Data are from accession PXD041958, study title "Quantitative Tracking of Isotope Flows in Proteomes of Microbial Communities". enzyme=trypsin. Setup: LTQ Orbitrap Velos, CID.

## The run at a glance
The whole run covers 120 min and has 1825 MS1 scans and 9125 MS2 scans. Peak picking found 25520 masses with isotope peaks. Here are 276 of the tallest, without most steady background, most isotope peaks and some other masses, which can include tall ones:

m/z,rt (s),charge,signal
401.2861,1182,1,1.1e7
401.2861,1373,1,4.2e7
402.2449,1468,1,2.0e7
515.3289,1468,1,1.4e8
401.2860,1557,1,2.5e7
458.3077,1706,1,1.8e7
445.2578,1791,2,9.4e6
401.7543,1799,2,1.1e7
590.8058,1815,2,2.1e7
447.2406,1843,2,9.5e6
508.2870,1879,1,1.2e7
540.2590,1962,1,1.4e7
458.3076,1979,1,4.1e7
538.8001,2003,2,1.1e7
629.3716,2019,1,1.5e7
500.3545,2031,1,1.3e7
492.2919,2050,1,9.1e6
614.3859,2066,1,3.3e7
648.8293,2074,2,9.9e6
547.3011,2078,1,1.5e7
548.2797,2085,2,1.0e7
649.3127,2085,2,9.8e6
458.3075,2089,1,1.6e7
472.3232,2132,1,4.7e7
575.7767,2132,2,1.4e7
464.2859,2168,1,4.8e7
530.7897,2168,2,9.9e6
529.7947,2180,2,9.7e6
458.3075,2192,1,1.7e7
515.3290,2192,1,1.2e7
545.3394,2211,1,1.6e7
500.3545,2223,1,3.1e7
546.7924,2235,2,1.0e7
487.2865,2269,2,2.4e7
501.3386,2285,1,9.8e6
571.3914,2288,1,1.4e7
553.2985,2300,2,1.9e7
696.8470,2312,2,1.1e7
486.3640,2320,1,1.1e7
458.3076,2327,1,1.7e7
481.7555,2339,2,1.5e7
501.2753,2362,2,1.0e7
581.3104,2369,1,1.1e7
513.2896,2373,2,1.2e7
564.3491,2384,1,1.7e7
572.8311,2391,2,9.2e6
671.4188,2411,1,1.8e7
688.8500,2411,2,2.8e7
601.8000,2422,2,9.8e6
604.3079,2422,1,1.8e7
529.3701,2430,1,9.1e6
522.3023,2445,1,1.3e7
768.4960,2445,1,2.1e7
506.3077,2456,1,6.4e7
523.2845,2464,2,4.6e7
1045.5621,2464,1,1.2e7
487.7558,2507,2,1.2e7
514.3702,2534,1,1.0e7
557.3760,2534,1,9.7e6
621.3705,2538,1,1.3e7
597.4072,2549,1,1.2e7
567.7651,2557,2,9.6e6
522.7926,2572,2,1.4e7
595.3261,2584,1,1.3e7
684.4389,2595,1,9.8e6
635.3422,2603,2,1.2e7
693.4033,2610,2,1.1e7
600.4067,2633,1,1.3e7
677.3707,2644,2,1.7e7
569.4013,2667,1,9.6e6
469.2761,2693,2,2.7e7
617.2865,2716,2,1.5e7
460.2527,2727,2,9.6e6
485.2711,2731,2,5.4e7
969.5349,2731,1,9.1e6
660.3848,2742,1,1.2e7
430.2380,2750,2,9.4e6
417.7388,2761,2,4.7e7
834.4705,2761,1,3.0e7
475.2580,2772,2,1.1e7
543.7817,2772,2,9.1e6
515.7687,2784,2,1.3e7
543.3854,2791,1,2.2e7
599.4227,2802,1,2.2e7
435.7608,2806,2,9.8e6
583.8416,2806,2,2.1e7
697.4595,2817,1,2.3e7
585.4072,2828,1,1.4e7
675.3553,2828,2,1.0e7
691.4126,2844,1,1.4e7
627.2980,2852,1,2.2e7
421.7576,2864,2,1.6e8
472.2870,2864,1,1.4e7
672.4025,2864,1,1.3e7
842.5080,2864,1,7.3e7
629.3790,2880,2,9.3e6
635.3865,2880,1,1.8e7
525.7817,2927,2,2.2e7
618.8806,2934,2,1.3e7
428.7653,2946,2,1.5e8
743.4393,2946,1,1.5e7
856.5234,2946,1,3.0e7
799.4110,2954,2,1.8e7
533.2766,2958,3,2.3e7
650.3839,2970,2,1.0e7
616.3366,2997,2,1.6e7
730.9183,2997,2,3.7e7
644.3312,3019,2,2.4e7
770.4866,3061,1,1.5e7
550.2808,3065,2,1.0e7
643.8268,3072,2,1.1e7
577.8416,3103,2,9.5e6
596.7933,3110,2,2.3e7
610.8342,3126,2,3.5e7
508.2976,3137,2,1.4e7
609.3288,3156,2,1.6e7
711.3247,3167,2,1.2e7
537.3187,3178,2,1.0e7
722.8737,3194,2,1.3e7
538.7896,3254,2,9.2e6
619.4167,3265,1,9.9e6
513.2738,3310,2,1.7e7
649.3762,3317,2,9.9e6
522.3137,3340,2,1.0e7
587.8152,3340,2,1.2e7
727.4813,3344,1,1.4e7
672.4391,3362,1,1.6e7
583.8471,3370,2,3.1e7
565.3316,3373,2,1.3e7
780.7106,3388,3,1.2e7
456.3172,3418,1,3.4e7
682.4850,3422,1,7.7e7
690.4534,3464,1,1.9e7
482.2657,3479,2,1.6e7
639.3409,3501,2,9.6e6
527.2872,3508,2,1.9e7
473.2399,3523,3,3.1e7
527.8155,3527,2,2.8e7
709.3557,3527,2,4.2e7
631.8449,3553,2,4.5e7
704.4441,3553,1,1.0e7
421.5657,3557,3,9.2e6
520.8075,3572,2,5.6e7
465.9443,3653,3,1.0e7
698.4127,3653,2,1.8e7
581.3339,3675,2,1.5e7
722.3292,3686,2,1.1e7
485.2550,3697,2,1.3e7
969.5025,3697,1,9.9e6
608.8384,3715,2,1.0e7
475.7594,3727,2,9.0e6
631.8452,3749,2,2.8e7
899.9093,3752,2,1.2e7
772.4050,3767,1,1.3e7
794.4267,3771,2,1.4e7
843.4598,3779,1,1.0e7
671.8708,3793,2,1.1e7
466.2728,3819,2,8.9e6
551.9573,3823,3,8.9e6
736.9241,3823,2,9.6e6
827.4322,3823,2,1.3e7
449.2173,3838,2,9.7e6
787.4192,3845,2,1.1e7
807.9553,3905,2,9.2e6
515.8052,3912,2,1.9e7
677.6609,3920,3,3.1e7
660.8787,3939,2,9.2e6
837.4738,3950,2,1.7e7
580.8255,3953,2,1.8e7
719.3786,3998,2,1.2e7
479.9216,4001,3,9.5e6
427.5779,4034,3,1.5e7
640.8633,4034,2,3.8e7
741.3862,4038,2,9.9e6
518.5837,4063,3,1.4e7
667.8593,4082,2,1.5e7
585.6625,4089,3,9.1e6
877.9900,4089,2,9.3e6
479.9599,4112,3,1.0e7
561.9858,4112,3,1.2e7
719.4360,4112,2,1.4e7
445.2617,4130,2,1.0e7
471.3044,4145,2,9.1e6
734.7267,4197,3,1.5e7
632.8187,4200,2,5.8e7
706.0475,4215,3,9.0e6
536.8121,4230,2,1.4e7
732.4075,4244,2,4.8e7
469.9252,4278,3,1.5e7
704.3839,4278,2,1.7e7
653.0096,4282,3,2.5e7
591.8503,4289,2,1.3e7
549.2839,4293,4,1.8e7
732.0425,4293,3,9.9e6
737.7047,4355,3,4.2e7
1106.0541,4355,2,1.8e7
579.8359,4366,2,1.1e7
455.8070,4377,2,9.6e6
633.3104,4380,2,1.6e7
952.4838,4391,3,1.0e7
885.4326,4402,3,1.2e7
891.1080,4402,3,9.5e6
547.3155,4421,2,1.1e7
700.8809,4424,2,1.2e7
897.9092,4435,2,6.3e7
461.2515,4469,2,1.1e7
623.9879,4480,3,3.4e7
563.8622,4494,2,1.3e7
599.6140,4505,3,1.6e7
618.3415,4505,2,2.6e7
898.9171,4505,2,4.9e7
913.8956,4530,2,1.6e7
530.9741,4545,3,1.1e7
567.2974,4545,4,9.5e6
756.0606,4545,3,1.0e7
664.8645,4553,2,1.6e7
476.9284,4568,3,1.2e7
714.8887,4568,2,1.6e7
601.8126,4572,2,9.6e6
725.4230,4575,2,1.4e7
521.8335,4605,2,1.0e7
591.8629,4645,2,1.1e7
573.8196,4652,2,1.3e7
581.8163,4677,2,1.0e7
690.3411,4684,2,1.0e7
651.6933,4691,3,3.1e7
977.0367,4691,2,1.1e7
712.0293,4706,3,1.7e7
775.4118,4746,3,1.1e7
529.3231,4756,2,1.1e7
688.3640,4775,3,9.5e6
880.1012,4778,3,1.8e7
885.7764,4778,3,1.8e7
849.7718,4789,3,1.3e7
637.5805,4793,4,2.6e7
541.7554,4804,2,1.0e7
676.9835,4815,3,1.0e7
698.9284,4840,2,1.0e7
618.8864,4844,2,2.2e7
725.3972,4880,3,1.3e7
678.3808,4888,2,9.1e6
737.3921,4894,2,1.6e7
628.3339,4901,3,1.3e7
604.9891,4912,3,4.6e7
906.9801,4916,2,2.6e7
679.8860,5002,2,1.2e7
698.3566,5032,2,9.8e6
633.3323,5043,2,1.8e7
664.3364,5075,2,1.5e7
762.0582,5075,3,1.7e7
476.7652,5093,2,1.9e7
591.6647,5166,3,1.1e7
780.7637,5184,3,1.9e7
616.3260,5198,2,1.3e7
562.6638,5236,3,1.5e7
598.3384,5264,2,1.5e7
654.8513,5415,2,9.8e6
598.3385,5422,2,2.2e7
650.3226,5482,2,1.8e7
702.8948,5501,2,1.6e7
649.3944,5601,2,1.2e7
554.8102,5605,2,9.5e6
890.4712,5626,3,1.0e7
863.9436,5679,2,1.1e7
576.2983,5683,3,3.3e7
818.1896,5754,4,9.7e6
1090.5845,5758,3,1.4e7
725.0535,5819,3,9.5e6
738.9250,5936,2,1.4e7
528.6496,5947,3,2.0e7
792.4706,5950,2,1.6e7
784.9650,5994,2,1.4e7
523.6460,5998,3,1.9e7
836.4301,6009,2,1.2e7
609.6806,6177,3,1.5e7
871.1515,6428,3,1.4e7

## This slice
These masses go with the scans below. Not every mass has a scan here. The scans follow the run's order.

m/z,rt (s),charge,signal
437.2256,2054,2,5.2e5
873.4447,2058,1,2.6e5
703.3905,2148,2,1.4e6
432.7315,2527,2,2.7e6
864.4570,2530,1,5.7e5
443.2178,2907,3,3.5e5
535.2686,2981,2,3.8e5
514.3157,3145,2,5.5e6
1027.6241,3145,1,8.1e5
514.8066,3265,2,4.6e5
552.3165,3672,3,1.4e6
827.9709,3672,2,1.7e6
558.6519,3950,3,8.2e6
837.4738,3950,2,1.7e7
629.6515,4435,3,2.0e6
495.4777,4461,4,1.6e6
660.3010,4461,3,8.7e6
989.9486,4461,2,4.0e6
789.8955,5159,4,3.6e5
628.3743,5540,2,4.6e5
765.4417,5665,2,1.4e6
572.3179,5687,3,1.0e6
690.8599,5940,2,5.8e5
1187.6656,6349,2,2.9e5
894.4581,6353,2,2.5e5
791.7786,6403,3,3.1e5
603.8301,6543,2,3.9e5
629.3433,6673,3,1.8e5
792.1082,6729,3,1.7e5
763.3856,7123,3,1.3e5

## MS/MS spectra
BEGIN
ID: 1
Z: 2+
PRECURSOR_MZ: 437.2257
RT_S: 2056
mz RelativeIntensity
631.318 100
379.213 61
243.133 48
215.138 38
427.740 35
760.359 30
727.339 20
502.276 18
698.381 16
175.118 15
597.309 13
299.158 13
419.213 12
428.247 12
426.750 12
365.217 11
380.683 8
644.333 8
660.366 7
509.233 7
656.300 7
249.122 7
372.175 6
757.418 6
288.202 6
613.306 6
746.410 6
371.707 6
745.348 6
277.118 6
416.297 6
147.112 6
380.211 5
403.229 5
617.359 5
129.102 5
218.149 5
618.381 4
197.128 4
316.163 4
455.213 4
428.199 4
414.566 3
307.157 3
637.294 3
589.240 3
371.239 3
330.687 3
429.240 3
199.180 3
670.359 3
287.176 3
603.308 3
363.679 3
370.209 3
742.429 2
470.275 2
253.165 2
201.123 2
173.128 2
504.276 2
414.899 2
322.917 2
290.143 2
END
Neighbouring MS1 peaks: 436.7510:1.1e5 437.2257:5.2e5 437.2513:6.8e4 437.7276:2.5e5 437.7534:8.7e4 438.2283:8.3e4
Likeliest peptide: IEEHFAK (0.99)
Peak identities: 147.112: y1, 218.149: y2, 365.217: y3, 502.276: y4, 631.318: y5, 316.163: y5^2, 760.359: y6, 380.683: y6^2, 243.133: b2, 372.175: b3, 509.233: b4, 656.300: b5, 727.339: b6, 129.102: y1-H2O, 201.123: y2-NH3, 613.306: y5-H2O, 307.157: y5-H2O^2, 215.138: a2

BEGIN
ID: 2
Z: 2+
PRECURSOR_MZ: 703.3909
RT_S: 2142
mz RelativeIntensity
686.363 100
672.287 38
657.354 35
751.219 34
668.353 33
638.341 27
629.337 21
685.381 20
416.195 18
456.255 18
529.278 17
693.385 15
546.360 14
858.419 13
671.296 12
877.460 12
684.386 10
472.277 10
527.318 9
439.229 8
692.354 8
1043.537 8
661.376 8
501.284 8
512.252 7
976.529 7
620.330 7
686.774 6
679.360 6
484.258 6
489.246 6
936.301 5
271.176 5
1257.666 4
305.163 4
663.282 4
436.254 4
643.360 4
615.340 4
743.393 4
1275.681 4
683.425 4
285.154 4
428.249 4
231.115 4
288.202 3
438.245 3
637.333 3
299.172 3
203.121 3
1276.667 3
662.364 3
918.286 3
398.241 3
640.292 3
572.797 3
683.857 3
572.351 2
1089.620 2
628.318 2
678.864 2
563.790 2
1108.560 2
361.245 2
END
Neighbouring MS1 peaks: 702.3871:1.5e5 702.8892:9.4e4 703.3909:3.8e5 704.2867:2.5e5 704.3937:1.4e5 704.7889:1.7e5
Likeliest peptide: KGEIVSEDGKTIK at M+2 (0.99)
Peak identities: 361.245: y3, 546.360: y5, 877.460: y8, 439.229: y8^2, 976.529: y9, 1089.620: y10, 1275.681: y12, 638.341: y12^2, 428.249: b4, 527.318: b5, 743.393: b7, 858.419: b8, 1043.537: b10, 572.797: b11^2, 1257.666: b12, 629.337: b12^2, 563.790: b11-H2O^2, 620.330: b12-H2O^2, 693.385: prec-H2O^2

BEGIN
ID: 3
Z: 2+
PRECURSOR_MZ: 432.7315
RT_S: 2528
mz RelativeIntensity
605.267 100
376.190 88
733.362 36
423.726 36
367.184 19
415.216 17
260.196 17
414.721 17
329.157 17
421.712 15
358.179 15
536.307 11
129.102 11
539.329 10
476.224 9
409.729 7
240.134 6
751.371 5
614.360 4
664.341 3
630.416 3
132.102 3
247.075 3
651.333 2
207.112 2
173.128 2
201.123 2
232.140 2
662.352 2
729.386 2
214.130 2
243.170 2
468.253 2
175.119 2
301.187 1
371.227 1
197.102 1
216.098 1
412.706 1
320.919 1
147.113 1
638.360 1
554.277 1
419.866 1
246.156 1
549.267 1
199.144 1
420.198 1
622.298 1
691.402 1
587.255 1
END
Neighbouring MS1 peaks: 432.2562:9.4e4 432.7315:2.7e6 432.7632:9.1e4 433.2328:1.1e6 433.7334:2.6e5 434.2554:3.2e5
Likeliest peptide: GRDFEKI (0.95)
Peak identities: 132.102: y1, 260.196: y2, 536.307: y4, 651.333: y5, 214.130: b2, 329.157: b3, 476.224: b4, 605.267: b5, 733.362: b6, 367.184: b6^2, 243.170: y2-NH3, 371.227: y3-H2O, 197.102: b2-NH3, 587.255: b5-H2O, 358.179: b6-H2O^2, 423.726: prec-H2O^2

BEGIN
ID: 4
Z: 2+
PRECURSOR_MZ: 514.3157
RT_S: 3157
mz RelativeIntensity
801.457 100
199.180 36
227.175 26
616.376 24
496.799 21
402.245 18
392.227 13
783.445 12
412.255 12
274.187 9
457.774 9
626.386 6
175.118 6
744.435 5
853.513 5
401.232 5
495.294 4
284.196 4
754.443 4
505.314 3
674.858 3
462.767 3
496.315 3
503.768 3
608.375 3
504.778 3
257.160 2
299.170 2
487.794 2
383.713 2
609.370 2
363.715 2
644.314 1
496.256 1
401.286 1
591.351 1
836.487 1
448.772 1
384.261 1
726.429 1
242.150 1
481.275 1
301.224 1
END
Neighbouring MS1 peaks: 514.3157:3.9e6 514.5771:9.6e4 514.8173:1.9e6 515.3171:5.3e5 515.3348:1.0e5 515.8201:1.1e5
Likeliest peptide: LIGQTIQVR (0.99)
Peak identities: 175.118: y1, 274.187: y2, 402.245: y3, 616.376: y5, 744.435: y6, 801.457: y7, 401.232: y7^2, 457.774: y8^2, 227.175: b2, 284.196: b3, 412.255: b4, 626.386: b6, 754.443: b7, 853.513: b8, 257.160: y2-NH3, 726.429: y6-H2O, 363.715: y6-H2O^2, 783.445: y7-H2O, 392.227: y7-H2O^2, 448.772: y8-H2O^2, 495.294: b5-H2O, 608.375: b6-H2O, 836.487: b8-NH3, 199.180: a2, 384.261: a4, 505.314: prec-H2O^2, 242.150: IQ internal, 299.170: IGQ internal

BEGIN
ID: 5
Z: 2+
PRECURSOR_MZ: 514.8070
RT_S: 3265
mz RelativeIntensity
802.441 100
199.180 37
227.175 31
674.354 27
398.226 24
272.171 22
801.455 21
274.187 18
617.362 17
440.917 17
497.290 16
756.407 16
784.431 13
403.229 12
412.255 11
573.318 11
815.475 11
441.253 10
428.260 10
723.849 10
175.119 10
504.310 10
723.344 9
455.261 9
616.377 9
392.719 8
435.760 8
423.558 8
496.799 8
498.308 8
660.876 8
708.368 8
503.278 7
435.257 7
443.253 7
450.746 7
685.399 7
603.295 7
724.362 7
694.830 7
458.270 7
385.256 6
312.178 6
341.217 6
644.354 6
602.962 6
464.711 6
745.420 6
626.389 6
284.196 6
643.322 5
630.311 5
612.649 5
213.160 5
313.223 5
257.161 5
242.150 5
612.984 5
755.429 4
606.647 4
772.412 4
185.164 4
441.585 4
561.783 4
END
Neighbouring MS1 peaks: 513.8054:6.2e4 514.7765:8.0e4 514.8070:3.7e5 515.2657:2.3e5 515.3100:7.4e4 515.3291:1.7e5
Against scan 4, this peptide measures about 0.98 Da heavier. Recurring here: that scan's b2, b3, b4, b6, y1 and y2. Shifted by that mass: scan 4's b7 to 755.429, y3 to 403.229, y5 to 617.362, y6 to 745.420, y7 to 802.441.
Likeliest peptide: LIGQTIQ(+0.98)VR (0.95)
Peak identities: 175.119: y1, 274.187: y2, 403.229: y3, 617.362: y5, 745.420: y6, 802.441: y7, 458.270: y8^2, 227.175: b2, 284.196: b3, 412.255: b4, 626.389: b6, 755.429: b7, 257.161: y2-NH3, 784.431: y7-H2O, 392.719: y7-H2O^2, 199.180: a2, 443.253: TIQ(+0.98)V internal

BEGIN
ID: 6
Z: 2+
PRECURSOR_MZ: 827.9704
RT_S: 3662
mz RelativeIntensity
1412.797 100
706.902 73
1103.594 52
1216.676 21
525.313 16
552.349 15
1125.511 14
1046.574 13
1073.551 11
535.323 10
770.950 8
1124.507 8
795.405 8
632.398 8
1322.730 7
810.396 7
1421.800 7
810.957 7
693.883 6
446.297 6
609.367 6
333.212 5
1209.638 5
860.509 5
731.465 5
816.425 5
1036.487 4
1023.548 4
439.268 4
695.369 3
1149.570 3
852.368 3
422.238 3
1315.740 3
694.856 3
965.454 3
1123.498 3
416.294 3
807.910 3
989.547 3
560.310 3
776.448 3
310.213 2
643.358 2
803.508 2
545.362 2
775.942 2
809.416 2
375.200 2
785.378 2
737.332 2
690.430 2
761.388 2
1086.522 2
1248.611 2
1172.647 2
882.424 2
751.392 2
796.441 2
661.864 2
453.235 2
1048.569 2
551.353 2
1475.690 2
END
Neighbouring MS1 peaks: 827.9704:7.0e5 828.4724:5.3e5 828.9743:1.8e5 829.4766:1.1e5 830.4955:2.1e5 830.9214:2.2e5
Likeliest peptide: NKPVIGGEEVSVIVSK (0.99)
Peak identities: 333.212: y3, 446.297: y4, 545.362: y5, 632.398: y6, 731.465: y7, 860.509: y8, 989.547: y9, 1046.574: y10, 1103.594: y11, 1216.676: y12, 1315.740: y13, 1412.797: y14, 706.902: y14^2, 770.950: y15^2, 439.268: b4, 552.349: b5, 609.367: b6, 1023.548: b10, 1209.638: b12, 1322.730: b13, 661.864: b13^2, 1421.800: b14, 422.238: b4-NH3, 535.323: b5-NH3, 310.213: PVI internal

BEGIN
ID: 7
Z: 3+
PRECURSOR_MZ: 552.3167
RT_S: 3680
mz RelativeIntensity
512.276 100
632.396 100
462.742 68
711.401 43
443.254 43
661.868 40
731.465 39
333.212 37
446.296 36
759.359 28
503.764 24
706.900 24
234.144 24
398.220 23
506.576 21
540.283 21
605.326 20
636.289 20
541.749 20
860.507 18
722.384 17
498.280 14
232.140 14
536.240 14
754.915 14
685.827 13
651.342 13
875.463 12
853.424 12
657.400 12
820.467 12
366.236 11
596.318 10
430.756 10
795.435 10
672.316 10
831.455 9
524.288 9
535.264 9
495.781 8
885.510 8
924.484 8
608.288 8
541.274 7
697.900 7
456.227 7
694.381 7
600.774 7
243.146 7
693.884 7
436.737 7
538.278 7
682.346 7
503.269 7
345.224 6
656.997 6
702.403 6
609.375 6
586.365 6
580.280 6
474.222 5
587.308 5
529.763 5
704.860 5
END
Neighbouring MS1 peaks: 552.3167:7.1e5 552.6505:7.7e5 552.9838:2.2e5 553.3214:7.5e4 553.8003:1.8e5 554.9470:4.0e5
Same neutral mass as scan 6, at another charge and at about the same time. The peaks in common include scan 6's b6, b13^2, y3, y4, y6, y7, y8 and y14^2.
Likeliest peptide: NKPVIGGEEVSVIVSK (0.99)
Peak identities: 234.144: y2, 333.212: y3, 446.296: y4, 632.396: y6, 731.465: y7, 366.236: y7^2, 860.507: y8, 430.756: y8^2, 706.900: y14^2, 243.146: b2, 609.375: b6, 795.435: b8, 398.220: b8^2, 924.484: b9, 462.742: b9^2, 512.276: b10^2, 605.326: b12^2, 661.868: b13^2, 711.401: b14^2, 754.915: b15^2, 697.900: y14-H2O^2, 503.269: b10-H2O^2, 503.764: b10-NH3^2, 596.318: b12-H2O^2, 702.403: b14-H2O^2

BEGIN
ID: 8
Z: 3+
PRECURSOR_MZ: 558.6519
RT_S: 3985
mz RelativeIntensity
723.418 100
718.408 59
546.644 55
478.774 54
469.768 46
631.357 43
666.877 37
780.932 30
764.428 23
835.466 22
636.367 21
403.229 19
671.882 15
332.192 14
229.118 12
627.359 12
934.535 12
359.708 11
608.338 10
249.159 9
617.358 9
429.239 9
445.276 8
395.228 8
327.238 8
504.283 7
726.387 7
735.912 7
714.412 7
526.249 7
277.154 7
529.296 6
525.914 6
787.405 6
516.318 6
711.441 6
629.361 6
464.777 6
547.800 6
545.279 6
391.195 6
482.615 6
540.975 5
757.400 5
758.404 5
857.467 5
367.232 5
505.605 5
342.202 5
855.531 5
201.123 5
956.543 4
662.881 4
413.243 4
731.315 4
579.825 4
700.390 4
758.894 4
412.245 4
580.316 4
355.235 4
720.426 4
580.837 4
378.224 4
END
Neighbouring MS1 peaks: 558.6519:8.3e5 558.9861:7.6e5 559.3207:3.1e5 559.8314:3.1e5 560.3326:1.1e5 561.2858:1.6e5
Likeliest peptide: KIDLATNTVTTLAGAGK (0.99)
Peak identities: 332.192: y4, 403.229: y5, 516.318: y6, 617.358: y7, 718.408: y8, 359.708: y8^2, 857.467: b8, 429.239: b8^2, 956.543: b9, 478.774: b9^2, 529.296: b10^2, 579.825: b11^2, 636.367: b12^2, 671.882: b13^2, 700.390: b14^2, 735.912: b15^2, 764.428: b16^2, 469.768: b9-H2O^2, 627.359: b12-H2O^2, 662.881: b13-H2O^2, 342.202: IDL internal

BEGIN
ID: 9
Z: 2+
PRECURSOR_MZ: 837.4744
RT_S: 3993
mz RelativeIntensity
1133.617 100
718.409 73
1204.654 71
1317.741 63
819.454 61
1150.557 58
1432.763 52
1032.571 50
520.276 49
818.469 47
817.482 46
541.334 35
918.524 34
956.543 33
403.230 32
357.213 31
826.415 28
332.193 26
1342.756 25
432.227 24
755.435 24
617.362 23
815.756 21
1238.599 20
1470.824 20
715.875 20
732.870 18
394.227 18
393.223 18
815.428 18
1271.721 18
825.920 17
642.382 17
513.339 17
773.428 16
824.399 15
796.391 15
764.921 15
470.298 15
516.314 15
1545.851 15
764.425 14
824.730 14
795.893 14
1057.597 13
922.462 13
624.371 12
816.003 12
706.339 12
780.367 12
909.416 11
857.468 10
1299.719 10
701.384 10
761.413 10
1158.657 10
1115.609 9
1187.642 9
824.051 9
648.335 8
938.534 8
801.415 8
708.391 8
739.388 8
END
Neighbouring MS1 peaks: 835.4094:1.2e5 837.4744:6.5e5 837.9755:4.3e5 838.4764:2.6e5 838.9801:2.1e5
Same neutral mass as scan 8, at another charge and at about the same time. The peaks in common include that scan's b8, b9, b16^2, y4, y5, y6, y7 and y8.
Likeliest peptide: KIDLATNTVTTLAGAGK (0.99)
Peak identities: 332.193: y4, 403.230: y5, 516.314: y6, 617.362: y7, 718.409: y8, 817.482: y9, 918.524: y10, 1032.571: y11, 1133.617: y12, 1204.654: y13, 1317.741: y14, 1432.763: y15, 1545.851: y16, 773.428: y16^2, 357.213: b3, 470.298: b4, 541.334: b5, 642.382: b6, 857.468: b8, 956.543: b9, 1057.597: b10, 1271.721: b12, 1342.756: b13, 1470.824: b15, 764.425: b16^2, 701.384: y8-NH3, 1115.609: y12-H2O, 1299.719: y14-H2O, 764.921: y16-NH3^2, 624.371: b6-H2O, 938.534: b9-H2O, 513.339: a5

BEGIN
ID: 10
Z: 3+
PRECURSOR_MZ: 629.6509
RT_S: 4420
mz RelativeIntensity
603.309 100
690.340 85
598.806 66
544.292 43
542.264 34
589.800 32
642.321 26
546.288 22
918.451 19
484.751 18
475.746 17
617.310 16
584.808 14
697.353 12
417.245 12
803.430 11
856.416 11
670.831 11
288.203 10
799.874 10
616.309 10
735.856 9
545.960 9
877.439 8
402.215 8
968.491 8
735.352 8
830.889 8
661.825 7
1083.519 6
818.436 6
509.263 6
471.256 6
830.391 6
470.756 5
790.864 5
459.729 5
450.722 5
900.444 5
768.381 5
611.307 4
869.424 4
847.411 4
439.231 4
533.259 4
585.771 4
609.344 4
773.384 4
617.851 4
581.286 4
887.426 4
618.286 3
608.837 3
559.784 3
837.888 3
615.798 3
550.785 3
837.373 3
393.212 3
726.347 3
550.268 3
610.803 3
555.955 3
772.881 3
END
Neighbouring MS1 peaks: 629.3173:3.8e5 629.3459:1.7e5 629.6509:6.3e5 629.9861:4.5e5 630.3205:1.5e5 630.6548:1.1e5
Likeliest peptide: GAGNLHAFTVDLSGEEIR at M+1 (0.99)
Peak identities: 288.203: y2, 417.245: y3, 546.288: y4, 603.309: y5, 690.340: y6, 803.430: y7, 402.215: y7^2, 918.451: y8, 459.729: y8^2, 509.263: y9^2, 559.784: y10^2, 550.268: b6, 768.381: b8, 869.424: b9, 968.491: b10, 484.751: b10^2, 1083.519: b11, 542.264: b11^2, 598.806: b12^2, 642.321: b13^2, 670.831: b14^2, 735.352: b15^2, 799.874: b16^2, 856.416: b17^2, 393.212: y7-H2O^2, 900.444: y8-H2O, 450.722: y8-H2O^2, 550.785: y10-H2O^2, 475.746: b10-H2O^2, 533.259: b11-H2O^2, 589.800: b12-H2O^2, 661.825: b14-H2O^2, 726.347: b15-H2O^2, 790.864: b16-H2O^2, 847.411: b17-H2O^2, 735.856: b15^2 iso1

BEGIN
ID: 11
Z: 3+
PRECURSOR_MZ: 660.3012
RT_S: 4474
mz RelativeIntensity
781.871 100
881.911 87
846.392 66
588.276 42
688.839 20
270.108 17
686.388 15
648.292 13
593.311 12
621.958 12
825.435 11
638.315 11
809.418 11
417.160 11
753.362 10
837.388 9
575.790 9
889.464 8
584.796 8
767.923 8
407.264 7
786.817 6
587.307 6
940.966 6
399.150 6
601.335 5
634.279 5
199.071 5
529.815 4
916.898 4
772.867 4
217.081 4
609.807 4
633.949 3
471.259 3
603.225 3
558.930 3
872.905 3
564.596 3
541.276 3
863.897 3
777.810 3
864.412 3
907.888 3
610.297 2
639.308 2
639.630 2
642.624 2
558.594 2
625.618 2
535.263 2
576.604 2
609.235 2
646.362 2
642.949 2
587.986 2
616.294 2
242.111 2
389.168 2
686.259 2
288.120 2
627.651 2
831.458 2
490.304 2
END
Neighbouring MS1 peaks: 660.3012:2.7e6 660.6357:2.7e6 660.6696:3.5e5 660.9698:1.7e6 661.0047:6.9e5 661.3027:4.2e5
Likeliest peptide: DTAEGETGHAFGHFDFLK (0.99)
Peak identities: 407.264: y3, 541.276: y9^2, 609.807: y10^2, 638.315: y11^2, 688.839: y12^2, 753.362: y13^2, 781.871: y14^2, 846.392: y15^2, 564.596: y15^3, 881.911: y16^2, 588.276: y16^3, 621.958: y17^3, 217.081: b2, 288.120: b3, 417.160: b4, 603.225: b6, 786.817: b15^2, 916.898: b17^2, 772.867: y14-H2O^2, 837.388: y15-H2O^2, 872.905: y16-H2O^2, 199.071: b2-H2O, 270.108: b3-H2O, 399.150: b4-H2O, 686.259: b7-H2O, 777.810: b15-H2O^2, 907.888: b17-H2O^2, 389.168: a4

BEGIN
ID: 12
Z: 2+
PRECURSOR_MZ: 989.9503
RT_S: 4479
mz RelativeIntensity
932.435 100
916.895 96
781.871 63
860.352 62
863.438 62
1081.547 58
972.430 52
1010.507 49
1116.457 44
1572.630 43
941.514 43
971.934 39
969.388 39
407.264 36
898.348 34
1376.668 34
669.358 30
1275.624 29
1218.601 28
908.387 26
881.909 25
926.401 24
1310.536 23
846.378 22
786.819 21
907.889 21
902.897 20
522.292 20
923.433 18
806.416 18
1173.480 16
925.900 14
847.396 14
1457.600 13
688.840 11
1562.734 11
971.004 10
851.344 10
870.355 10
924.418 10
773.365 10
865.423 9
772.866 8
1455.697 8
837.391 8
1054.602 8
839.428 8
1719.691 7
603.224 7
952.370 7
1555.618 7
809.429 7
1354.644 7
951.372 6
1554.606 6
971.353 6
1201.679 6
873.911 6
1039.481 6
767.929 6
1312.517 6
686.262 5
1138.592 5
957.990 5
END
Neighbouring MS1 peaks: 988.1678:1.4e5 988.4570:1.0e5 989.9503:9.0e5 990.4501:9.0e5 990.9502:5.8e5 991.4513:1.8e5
The same neutral mass as scan 11, in a different charge state and at about the same time. Shared peaks include that scan's b6, b15^2, b17^2, y3, y12^2, y14^2 and y16^2.
Likeliest peptide: DTAEGETGHAFGHFDFLK (0.99)
Peak identities: 407.264: y3, 522.292: y4, 669.358: y5, 806.416: y6, 863.438: y7, 1010.507: y8, 1081.547: y9, 1218.601: y10, 1275.624: y11, 1376.668: y12, 688.840: y12^2, 1562.734: y14, 781.871: y14^2, 881.909: y16^2, 932.435: y17^2, 603.224: b6, 898.348: b9, 969.388: b10, 1116.457: b11, 1173.480: b12, 1310.536: b13, 1457.600: b14, 1572.630: b15, 786.819: b15^2, 1719.691: b16, 860.352: b16^2, 916.895: b17^2, 772.866: y14-H2O^2, 837.391: y15-H2O^2, 923.433: y17-H2O^2, 686.262: b7-H2O, 951.372: b10-H2O, 1554.606: b15-H2O, 851.344: b16-H2O^2, 907.889: b17-H2O^2, 870.355: a9, 773.365: y14-H2O^2 iso1, 908.387: b17-H2O^2 iso1, 952.370: b10-H2O iso1, 1555.618: b15-H2O iso1

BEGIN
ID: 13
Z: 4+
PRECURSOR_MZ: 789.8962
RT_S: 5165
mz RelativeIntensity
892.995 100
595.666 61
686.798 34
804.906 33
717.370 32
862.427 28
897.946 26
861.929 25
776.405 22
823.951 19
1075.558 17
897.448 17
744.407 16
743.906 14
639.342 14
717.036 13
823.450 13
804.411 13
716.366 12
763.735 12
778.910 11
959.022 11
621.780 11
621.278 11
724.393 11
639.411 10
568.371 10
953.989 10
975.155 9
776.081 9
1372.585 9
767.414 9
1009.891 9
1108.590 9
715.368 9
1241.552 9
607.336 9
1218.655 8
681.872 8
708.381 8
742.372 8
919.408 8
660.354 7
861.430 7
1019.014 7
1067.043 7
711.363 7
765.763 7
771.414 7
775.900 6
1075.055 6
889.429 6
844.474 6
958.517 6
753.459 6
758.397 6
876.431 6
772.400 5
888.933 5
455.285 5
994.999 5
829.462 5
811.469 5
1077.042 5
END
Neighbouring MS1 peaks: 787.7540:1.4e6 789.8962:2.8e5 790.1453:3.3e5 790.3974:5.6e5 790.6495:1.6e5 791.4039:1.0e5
Likeliest peptide: AYEDGFMKGEIMPVTVNGNTITSDLGIRK (0.60)
Peak identities: 744.407: y14^2, 844.474: y16^2, 892.995: y17^2, 595.666: y17^3, 958.517: y18^2, 639.342: y18^3, 1241.552: b11, 621.278: b11^2, 1372.585: b12, 686.798: b12^2, 621.780: b11^2 iso1, 959.022: y18^2 iso1

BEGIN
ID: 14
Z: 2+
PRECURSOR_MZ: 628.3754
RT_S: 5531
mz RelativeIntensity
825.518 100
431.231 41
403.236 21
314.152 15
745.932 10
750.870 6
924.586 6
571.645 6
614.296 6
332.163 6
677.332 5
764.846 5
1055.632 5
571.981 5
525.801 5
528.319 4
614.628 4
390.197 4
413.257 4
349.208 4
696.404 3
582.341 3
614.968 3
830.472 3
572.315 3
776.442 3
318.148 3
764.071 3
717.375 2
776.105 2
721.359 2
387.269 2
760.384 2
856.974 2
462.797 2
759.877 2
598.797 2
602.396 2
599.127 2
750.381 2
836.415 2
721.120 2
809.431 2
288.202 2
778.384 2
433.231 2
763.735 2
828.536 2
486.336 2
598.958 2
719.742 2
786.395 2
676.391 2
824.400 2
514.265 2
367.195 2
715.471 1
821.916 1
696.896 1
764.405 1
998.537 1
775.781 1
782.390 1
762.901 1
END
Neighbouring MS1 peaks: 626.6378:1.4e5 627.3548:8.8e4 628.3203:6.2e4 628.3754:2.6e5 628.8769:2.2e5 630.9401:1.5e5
Likeliest peptide: LSMVPLEVVLR (0.99)
Peak identities: 288.202: y2, 387.269: y3, 486.336: y4, 825.518: y7, 413.257: y7^2, 924.586: y8, 462.797: y8^2, 1055.632: y9, 528.319: y9^2, 332.163: b3, 431.231: b4, 314.152: b3-H2O, 403.236: a4, 318.148: SMV internal

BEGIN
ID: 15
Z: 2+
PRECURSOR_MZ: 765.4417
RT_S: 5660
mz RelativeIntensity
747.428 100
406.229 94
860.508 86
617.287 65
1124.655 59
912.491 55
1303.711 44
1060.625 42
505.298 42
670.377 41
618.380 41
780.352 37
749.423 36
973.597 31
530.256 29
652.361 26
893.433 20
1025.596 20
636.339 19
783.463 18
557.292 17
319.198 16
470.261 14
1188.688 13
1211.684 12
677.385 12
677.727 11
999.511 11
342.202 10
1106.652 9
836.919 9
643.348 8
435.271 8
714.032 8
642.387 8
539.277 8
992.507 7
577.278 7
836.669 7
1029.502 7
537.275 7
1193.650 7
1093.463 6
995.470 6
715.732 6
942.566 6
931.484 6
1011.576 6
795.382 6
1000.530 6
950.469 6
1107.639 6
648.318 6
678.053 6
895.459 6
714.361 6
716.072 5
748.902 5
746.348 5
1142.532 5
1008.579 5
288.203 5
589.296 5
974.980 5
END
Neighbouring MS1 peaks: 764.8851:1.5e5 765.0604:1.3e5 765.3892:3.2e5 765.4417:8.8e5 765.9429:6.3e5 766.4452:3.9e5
Likeliest peptide: LLDQSLLEIVSTAK (0.99)
Peak identities: 319.198: y3, 406.229: y4, 505.298: y5, 618.380: y6, 747.428: y7, 860.508: y8, 973.597: y9, 1060.625: y10, 1188.688: y11, 1303.711: y12, 652.361: y12^2, 342.202: b3, 470.261: b4, 557.292: b5, 670.377: b6, 783.463: b7, 1025.596: b9, 1124.655: b10, 1211.684: b11, 643.348: y12-H2O^2, 539.277: b5-H2O, 1106.652: b10-H2O, 1107.639: b10-NH3, 642.387: a6

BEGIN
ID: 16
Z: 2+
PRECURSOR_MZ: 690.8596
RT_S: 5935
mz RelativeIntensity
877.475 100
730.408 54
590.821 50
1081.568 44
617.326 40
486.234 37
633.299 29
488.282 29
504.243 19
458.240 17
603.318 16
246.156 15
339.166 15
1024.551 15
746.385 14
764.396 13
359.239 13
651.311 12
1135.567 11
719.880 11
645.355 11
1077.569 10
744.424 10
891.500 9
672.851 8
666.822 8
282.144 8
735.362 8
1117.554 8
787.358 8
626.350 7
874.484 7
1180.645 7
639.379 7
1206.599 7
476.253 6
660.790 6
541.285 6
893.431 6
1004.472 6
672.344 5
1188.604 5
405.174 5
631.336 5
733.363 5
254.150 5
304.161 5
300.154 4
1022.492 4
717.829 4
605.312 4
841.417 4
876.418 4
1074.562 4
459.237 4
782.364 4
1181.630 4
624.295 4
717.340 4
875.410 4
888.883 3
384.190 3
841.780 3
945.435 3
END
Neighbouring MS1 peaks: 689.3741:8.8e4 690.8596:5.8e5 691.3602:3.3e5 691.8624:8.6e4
Likeliest peptide: EAVGFFLEELAR (0.99)
Peak identities: 246.156: y2, 359.239: y3, 488.282: y4, 617.326: y5, 730.408: y6, 877.475: y7, 1024.551: y8, 1081.568: y9, 541.285: y9^2, 1180.645: y10, 590.821: y10^2, 300.154: b3, 504.243: b5, 651.311: b6, 764.396: b7, 893.431: b8, 1022.492: b9, 1135.567: b10, 1206.599: b11, 282.144: b3-H2O, 339.166: b4-H2O, 486.234: b5-H2O, 633.299: b6-H2O, 746.385: b7-H2O, 1004.472: b9-H2O, 1117.554: b10-H2O, 1188.604: b11-H2O, 476.253: a5

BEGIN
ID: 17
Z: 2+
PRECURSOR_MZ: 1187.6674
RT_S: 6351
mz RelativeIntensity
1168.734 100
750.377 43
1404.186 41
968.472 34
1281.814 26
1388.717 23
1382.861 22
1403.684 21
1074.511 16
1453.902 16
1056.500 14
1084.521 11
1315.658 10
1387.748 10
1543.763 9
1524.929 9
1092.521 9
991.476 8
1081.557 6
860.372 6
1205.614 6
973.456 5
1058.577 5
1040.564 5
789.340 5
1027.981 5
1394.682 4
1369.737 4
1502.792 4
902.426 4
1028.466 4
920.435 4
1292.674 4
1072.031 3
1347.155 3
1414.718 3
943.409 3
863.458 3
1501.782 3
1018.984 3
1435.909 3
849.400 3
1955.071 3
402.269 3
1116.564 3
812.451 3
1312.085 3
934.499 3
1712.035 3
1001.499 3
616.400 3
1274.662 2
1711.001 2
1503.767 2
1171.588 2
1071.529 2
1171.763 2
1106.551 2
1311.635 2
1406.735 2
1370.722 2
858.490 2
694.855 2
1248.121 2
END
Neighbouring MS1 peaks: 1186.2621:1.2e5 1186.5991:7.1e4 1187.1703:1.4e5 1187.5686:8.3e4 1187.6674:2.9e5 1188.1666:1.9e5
Likeliest peptide: ISVEFSGEAATLPTQIITIAALK at M+1 (0.90)
Peak identities: 402.269: y4, 616.400: y6, 1168.734: y11, 1281.814: y12, 1382.861: y13, 1453.902: y14, 1524.929: y15, 1711.001: y17, 849.400: b8, 920.435: b9, 991.476: b10, 1092.521: b11, 1205.614: b12, 1403.684: b14, 1435.909: y14-H2O, 902.426: b9-H2O, 973.456: b10-H2O, 1074.511: b11-H2O

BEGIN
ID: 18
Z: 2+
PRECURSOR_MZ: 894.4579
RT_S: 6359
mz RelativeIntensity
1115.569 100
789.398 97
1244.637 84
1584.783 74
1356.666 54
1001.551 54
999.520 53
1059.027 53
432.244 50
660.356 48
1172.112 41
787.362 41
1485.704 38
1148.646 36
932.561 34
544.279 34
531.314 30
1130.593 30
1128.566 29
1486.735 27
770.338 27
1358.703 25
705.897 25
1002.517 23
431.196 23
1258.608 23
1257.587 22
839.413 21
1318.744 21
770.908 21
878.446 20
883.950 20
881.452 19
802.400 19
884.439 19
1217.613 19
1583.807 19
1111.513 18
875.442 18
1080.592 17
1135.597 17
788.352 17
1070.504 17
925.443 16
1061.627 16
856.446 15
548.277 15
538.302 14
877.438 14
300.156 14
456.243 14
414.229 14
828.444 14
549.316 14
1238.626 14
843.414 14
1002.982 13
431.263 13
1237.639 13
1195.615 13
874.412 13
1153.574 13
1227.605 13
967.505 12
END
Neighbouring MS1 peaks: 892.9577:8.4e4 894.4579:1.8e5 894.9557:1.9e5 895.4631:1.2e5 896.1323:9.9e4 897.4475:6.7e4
Likeliest peptide: AIDMINQ(+0.98)IVEEVQ(+0.98)VGK (0.99)
Peak identities: 432.244: y4, 531.314: y5, 660.356: y6, 789.398: y7, 1001.551: y9, 1130.593: y10, 1244.637: y11, 802.400: y14^2, 300.156: b3, 431.196: b4, 544.279: b5, 787.362: b7, 999.520: b9, 1128.566: b10, 1257.587: b11, 1356.666: b12, 1485.704: b13, 1584.783: b14, 1227.605: y11-NH3, 770.338: b7-NH3, 456.243: NQ(+0.98)IV internal

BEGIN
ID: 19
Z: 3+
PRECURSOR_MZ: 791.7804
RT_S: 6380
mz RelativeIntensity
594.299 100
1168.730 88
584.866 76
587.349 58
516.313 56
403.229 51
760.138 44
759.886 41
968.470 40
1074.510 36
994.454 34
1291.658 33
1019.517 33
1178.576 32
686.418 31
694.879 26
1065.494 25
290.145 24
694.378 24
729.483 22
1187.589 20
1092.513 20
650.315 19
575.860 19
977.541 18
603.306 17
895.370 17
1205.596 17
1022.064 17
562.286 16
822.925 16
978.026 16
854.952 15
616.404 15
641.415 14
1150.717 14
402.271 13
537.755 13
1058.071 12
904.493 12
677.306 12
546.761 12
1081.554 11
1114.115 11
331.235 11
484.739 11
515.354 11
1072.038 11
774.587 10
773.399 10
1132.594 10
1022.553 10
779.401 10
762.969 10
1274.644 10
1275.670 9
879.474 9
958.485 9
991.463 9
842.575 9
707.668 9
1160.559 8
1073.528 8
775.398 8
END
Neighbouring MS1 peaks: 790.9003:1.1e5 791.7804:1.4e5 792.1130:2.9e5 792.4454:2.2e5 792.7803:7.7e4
Likeliest peptide: ISVEFSGEAATLPTQIITIAALK (0.90)
Peak identities: 331.235: y3, 402.271: y4, 515.354: y5, 616.404: y6, 729.483: y7, 842.575: y8, 1168.730: y11, 584.866: y11^2, 641.415: y12^2, 762.969: y15^2, 991.463: b10, 1092.513: b11, 1205.596: b12, 1150.717: y11-H2O, 575.860: y11-H2O^2, 1074.510: b11-H2O, 1187.589: b12-H2O

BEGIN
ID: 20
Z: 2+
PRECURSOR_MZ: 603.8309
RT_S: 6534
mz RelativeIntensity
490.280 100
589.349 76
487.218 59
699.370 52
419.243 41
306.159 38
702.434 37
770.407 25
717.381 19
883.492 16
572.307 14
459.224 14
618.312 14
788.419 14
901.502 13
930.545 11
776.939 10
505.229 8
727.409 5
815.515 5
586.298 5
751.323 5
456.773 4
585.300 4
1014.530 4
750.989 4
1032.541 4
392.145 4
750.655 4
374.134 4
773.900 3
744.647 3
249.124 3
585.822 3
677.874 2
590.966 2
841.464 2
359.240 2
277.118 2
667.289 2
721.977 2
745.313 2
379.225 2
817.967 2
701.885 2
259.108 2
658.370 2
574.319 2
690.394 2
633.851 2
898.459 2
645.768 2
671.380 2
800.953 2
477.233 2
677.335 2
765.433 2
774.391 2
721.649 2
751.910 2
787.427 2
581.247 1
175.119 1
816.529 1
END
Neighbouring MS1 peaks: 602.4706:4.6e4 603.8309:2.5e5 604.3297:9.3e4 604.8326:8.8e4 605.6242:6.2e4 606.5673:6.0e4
Likeliest peptide: EFDLLVALMR (0.99)
Peak identities: 175.119: y1, 306.159: y2, 419.243: y3, 490.280: y4, 589.349: y5, 702.434: y6, 815.515: y7, 930.545: y8, 277.118: b2, 392.145: b3, 505.229: b4, 618.312: b5, 717.381: b6, 788.419: b7, 901.502: b8, 1032.541: b9, 456.773: y8-H2O^2, 259.108: b2-H2O, 374.134: b3-H2O, 487.218: b4-H2O, 699.370: b6-H2O, 770.407: b7-H2O, 883.492: b8-H2O, 1014.530: b9-H2O, 249.124: a2, 477.233: a4

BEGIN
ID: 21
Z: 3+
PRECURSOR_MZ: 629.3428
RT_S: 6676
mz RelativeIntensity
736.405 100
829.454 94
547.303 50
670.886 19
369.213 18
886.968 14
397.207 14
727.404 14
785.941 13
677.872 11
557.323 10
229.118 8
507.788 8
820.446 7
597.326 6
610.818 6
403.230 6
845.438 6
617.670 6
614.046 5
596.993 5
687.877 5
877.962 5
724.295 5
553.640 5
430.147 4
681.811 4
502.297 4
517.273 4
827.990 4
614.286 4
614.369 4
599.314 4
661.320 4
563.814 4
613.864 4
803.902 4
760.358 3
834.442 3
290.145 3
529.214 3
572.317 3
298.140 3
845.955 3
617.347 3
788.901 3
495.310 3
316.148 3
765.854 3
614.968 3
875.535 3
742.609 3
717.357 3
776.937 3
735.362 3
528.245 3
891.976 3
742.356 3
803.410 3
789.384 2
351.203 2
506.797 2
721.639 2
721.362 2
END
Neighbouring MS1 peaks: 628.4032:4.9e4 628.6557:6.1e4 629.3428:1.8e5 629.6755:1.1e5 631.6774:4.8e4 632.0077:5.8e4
Likeliest peptide: LDSVMNLVGELVLGRN(+0.98)R (0.98)
Peak identities: 290.145: y2, 507.788: y9^2, 557.323: y10^2, 613.864: y11^2, 670.886: y12^2, 736.405: y13^2, 785.941: y14^2, 829.454: y15^2, 886.968: y16^2, 229.118: b2, 316.148: b3, 727.404: y13-H2O^2, 776.937: y14-H2O^2, 820.446: y15-H2O^2, 877.962: y16-H2O^2, 298.140: b3-H2O, 397.207: b4-H2O, 528.245: b5-H2O, 614.369: y11^2 iso1

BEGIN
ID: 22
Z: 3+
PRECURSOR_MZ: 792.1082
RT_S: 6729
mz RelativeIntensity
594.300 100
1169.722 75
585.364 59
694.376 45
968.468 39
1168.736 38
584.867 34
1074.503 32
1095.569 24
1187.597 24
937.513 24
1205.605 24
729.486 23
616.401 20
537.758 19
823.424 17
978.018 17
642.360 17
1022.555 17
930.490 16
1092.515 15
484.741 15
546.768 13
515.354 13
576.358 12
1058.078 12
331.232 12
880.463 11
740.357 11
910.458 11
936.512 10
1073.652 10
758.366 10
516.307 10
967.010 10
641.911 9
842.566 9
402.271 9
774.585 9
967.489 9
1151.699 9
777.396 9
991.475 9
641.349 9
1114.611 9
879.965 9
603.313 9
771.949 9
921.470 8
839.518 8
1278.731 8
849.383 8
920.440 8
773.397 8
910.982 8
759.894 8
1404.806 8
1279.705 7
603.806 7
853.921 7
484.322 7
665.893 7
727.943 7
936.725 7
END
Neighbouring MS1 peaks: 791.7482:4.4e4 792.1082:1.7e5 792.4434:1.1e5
Relative to scan 19, this peptide measures about 0.98 Da heavier. The peaks in common include that scan's b11, b12, y3, y4, y5, y6, y7 and y8. Moved by the same mass, divided by the ion's charge: that scan's y11 to 1169.722, y11^2 to 585.364, y12^2 to 641.911.
Likeliest peptide: ISVEFSGEAATLPTQ(+0.98)IITIAALK (0.95)
Peak identities: 331.232: y3, 402.271: y4, 515.354: y5, 616.401: y6, 729.486: y7, 842.566: y8, 1169.722: y11, 585.364: y11^2, 641.911: y12^2, 727.943: y14^2, 849.383: b8, 920.440: b9, 991.475: b10, 1092.515: b11, 1205.605: b12, 1151.699: y11-H2O, 576.358: y11-H2O^2, 1074.503: b11-H2O, 1187.597: b12-H2O

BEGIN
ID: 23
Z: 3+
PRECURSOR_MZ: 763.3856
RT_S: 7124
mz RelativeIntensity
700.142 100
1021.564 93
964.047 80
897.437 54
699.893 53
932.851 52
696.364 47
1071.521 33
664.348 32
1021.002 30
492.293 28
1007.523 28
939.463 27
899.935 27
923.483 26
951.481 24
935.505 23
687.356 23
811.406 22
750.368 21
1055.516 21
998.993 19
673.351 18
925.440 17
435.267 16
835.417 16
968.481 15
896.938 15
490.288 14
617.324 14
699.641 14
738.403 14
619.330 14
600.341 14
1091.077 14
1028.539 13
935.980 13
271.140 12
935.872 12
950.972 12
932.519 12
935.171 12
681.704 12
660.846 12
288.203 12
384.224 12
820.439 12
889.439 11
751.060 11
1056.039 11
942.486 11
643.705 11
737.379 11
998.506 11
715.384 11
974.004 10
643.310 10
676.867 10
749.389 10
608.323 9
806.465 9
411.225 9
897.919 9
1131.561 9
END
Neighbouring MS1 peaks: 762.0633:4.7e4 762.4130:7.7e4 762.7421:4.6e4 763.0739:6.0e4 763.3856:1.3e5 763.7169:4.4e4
Likeliest peptide: SPAHLELIVDSASAFMEEITK (0.85)
Peak identities: 490.288: y4, 619.330: y5, 750.368: y6, 897.437: y7, 968.481: y8, 1055.516: y9, 617.324: b12^2, 660.846: b13^2, 696.364: b14^2, 835.417: b16^2, 899.935: b17^2, 1021.002: b19^2, 1071.521: b20^2, 608.323: b12-H2O^2, 687.356: b14-H2O^2

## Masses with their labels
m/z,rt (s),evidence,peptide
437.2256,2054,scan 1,IEEHFAK
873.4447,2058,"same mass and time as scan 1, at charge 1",IEEHFAK
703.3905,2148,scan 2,KGEIVSEDGKTIK at M+2
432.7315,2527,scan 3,GRDFEKI
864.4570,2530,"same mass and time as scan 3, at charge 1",GRDFEKI
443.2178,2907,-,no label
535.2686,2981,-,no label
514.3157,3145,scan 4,LIGQTIQVR
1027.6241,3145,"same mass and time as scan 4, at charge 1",LIGQTIQVR
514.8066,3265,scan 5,LIGQTIQ(+0.98)VR
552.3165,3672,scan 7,NKPVIGGEEVSVIVSK
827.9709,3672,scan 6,NKPVIGGEEVSVIVSK
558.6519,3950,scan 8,KIDLATNTVTTLAGAGK
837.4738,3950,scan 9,KIDLATNTVTTLAGAGK
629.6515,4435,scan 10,GAGNLHAFTVDLSGEEIR at M+1
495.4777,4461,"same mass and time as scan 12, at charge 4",DTAEGETGHAFGHFDFLK
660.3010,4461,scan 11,DTAEGETGHAFGHFDFLK
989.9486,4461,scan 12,DTAEGETGHAFGHFDFLK
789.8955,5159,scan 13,AYEDGFMKGEIMPVTVNGNTITSDLGIRK (uncertain)
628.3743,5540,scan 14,LSMVPLEVVLR
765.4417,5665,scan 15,LLDQSLLEIVSTAK
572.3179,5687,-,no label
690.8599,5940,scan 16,EAVGFFLEELAR
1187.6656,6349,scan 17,ISVEFSGEAATLPTQIITIAALK at M+1
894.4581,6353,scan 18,AIDMINQ(+0.98)IVEEVQ(+0.98)VGK
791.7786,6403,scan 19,ISVEFSGEAATLPTQIITIAALK
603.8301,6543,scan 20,EFDLLVALMR
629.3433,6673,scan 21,LDSVMNLVGELVLGRN(+0.98)R
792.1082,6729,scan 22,ISVEFSGEAATLPTQ(+0.98)IITIAALK
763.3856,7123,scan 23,SPAHLELIVDSASAFMEEITK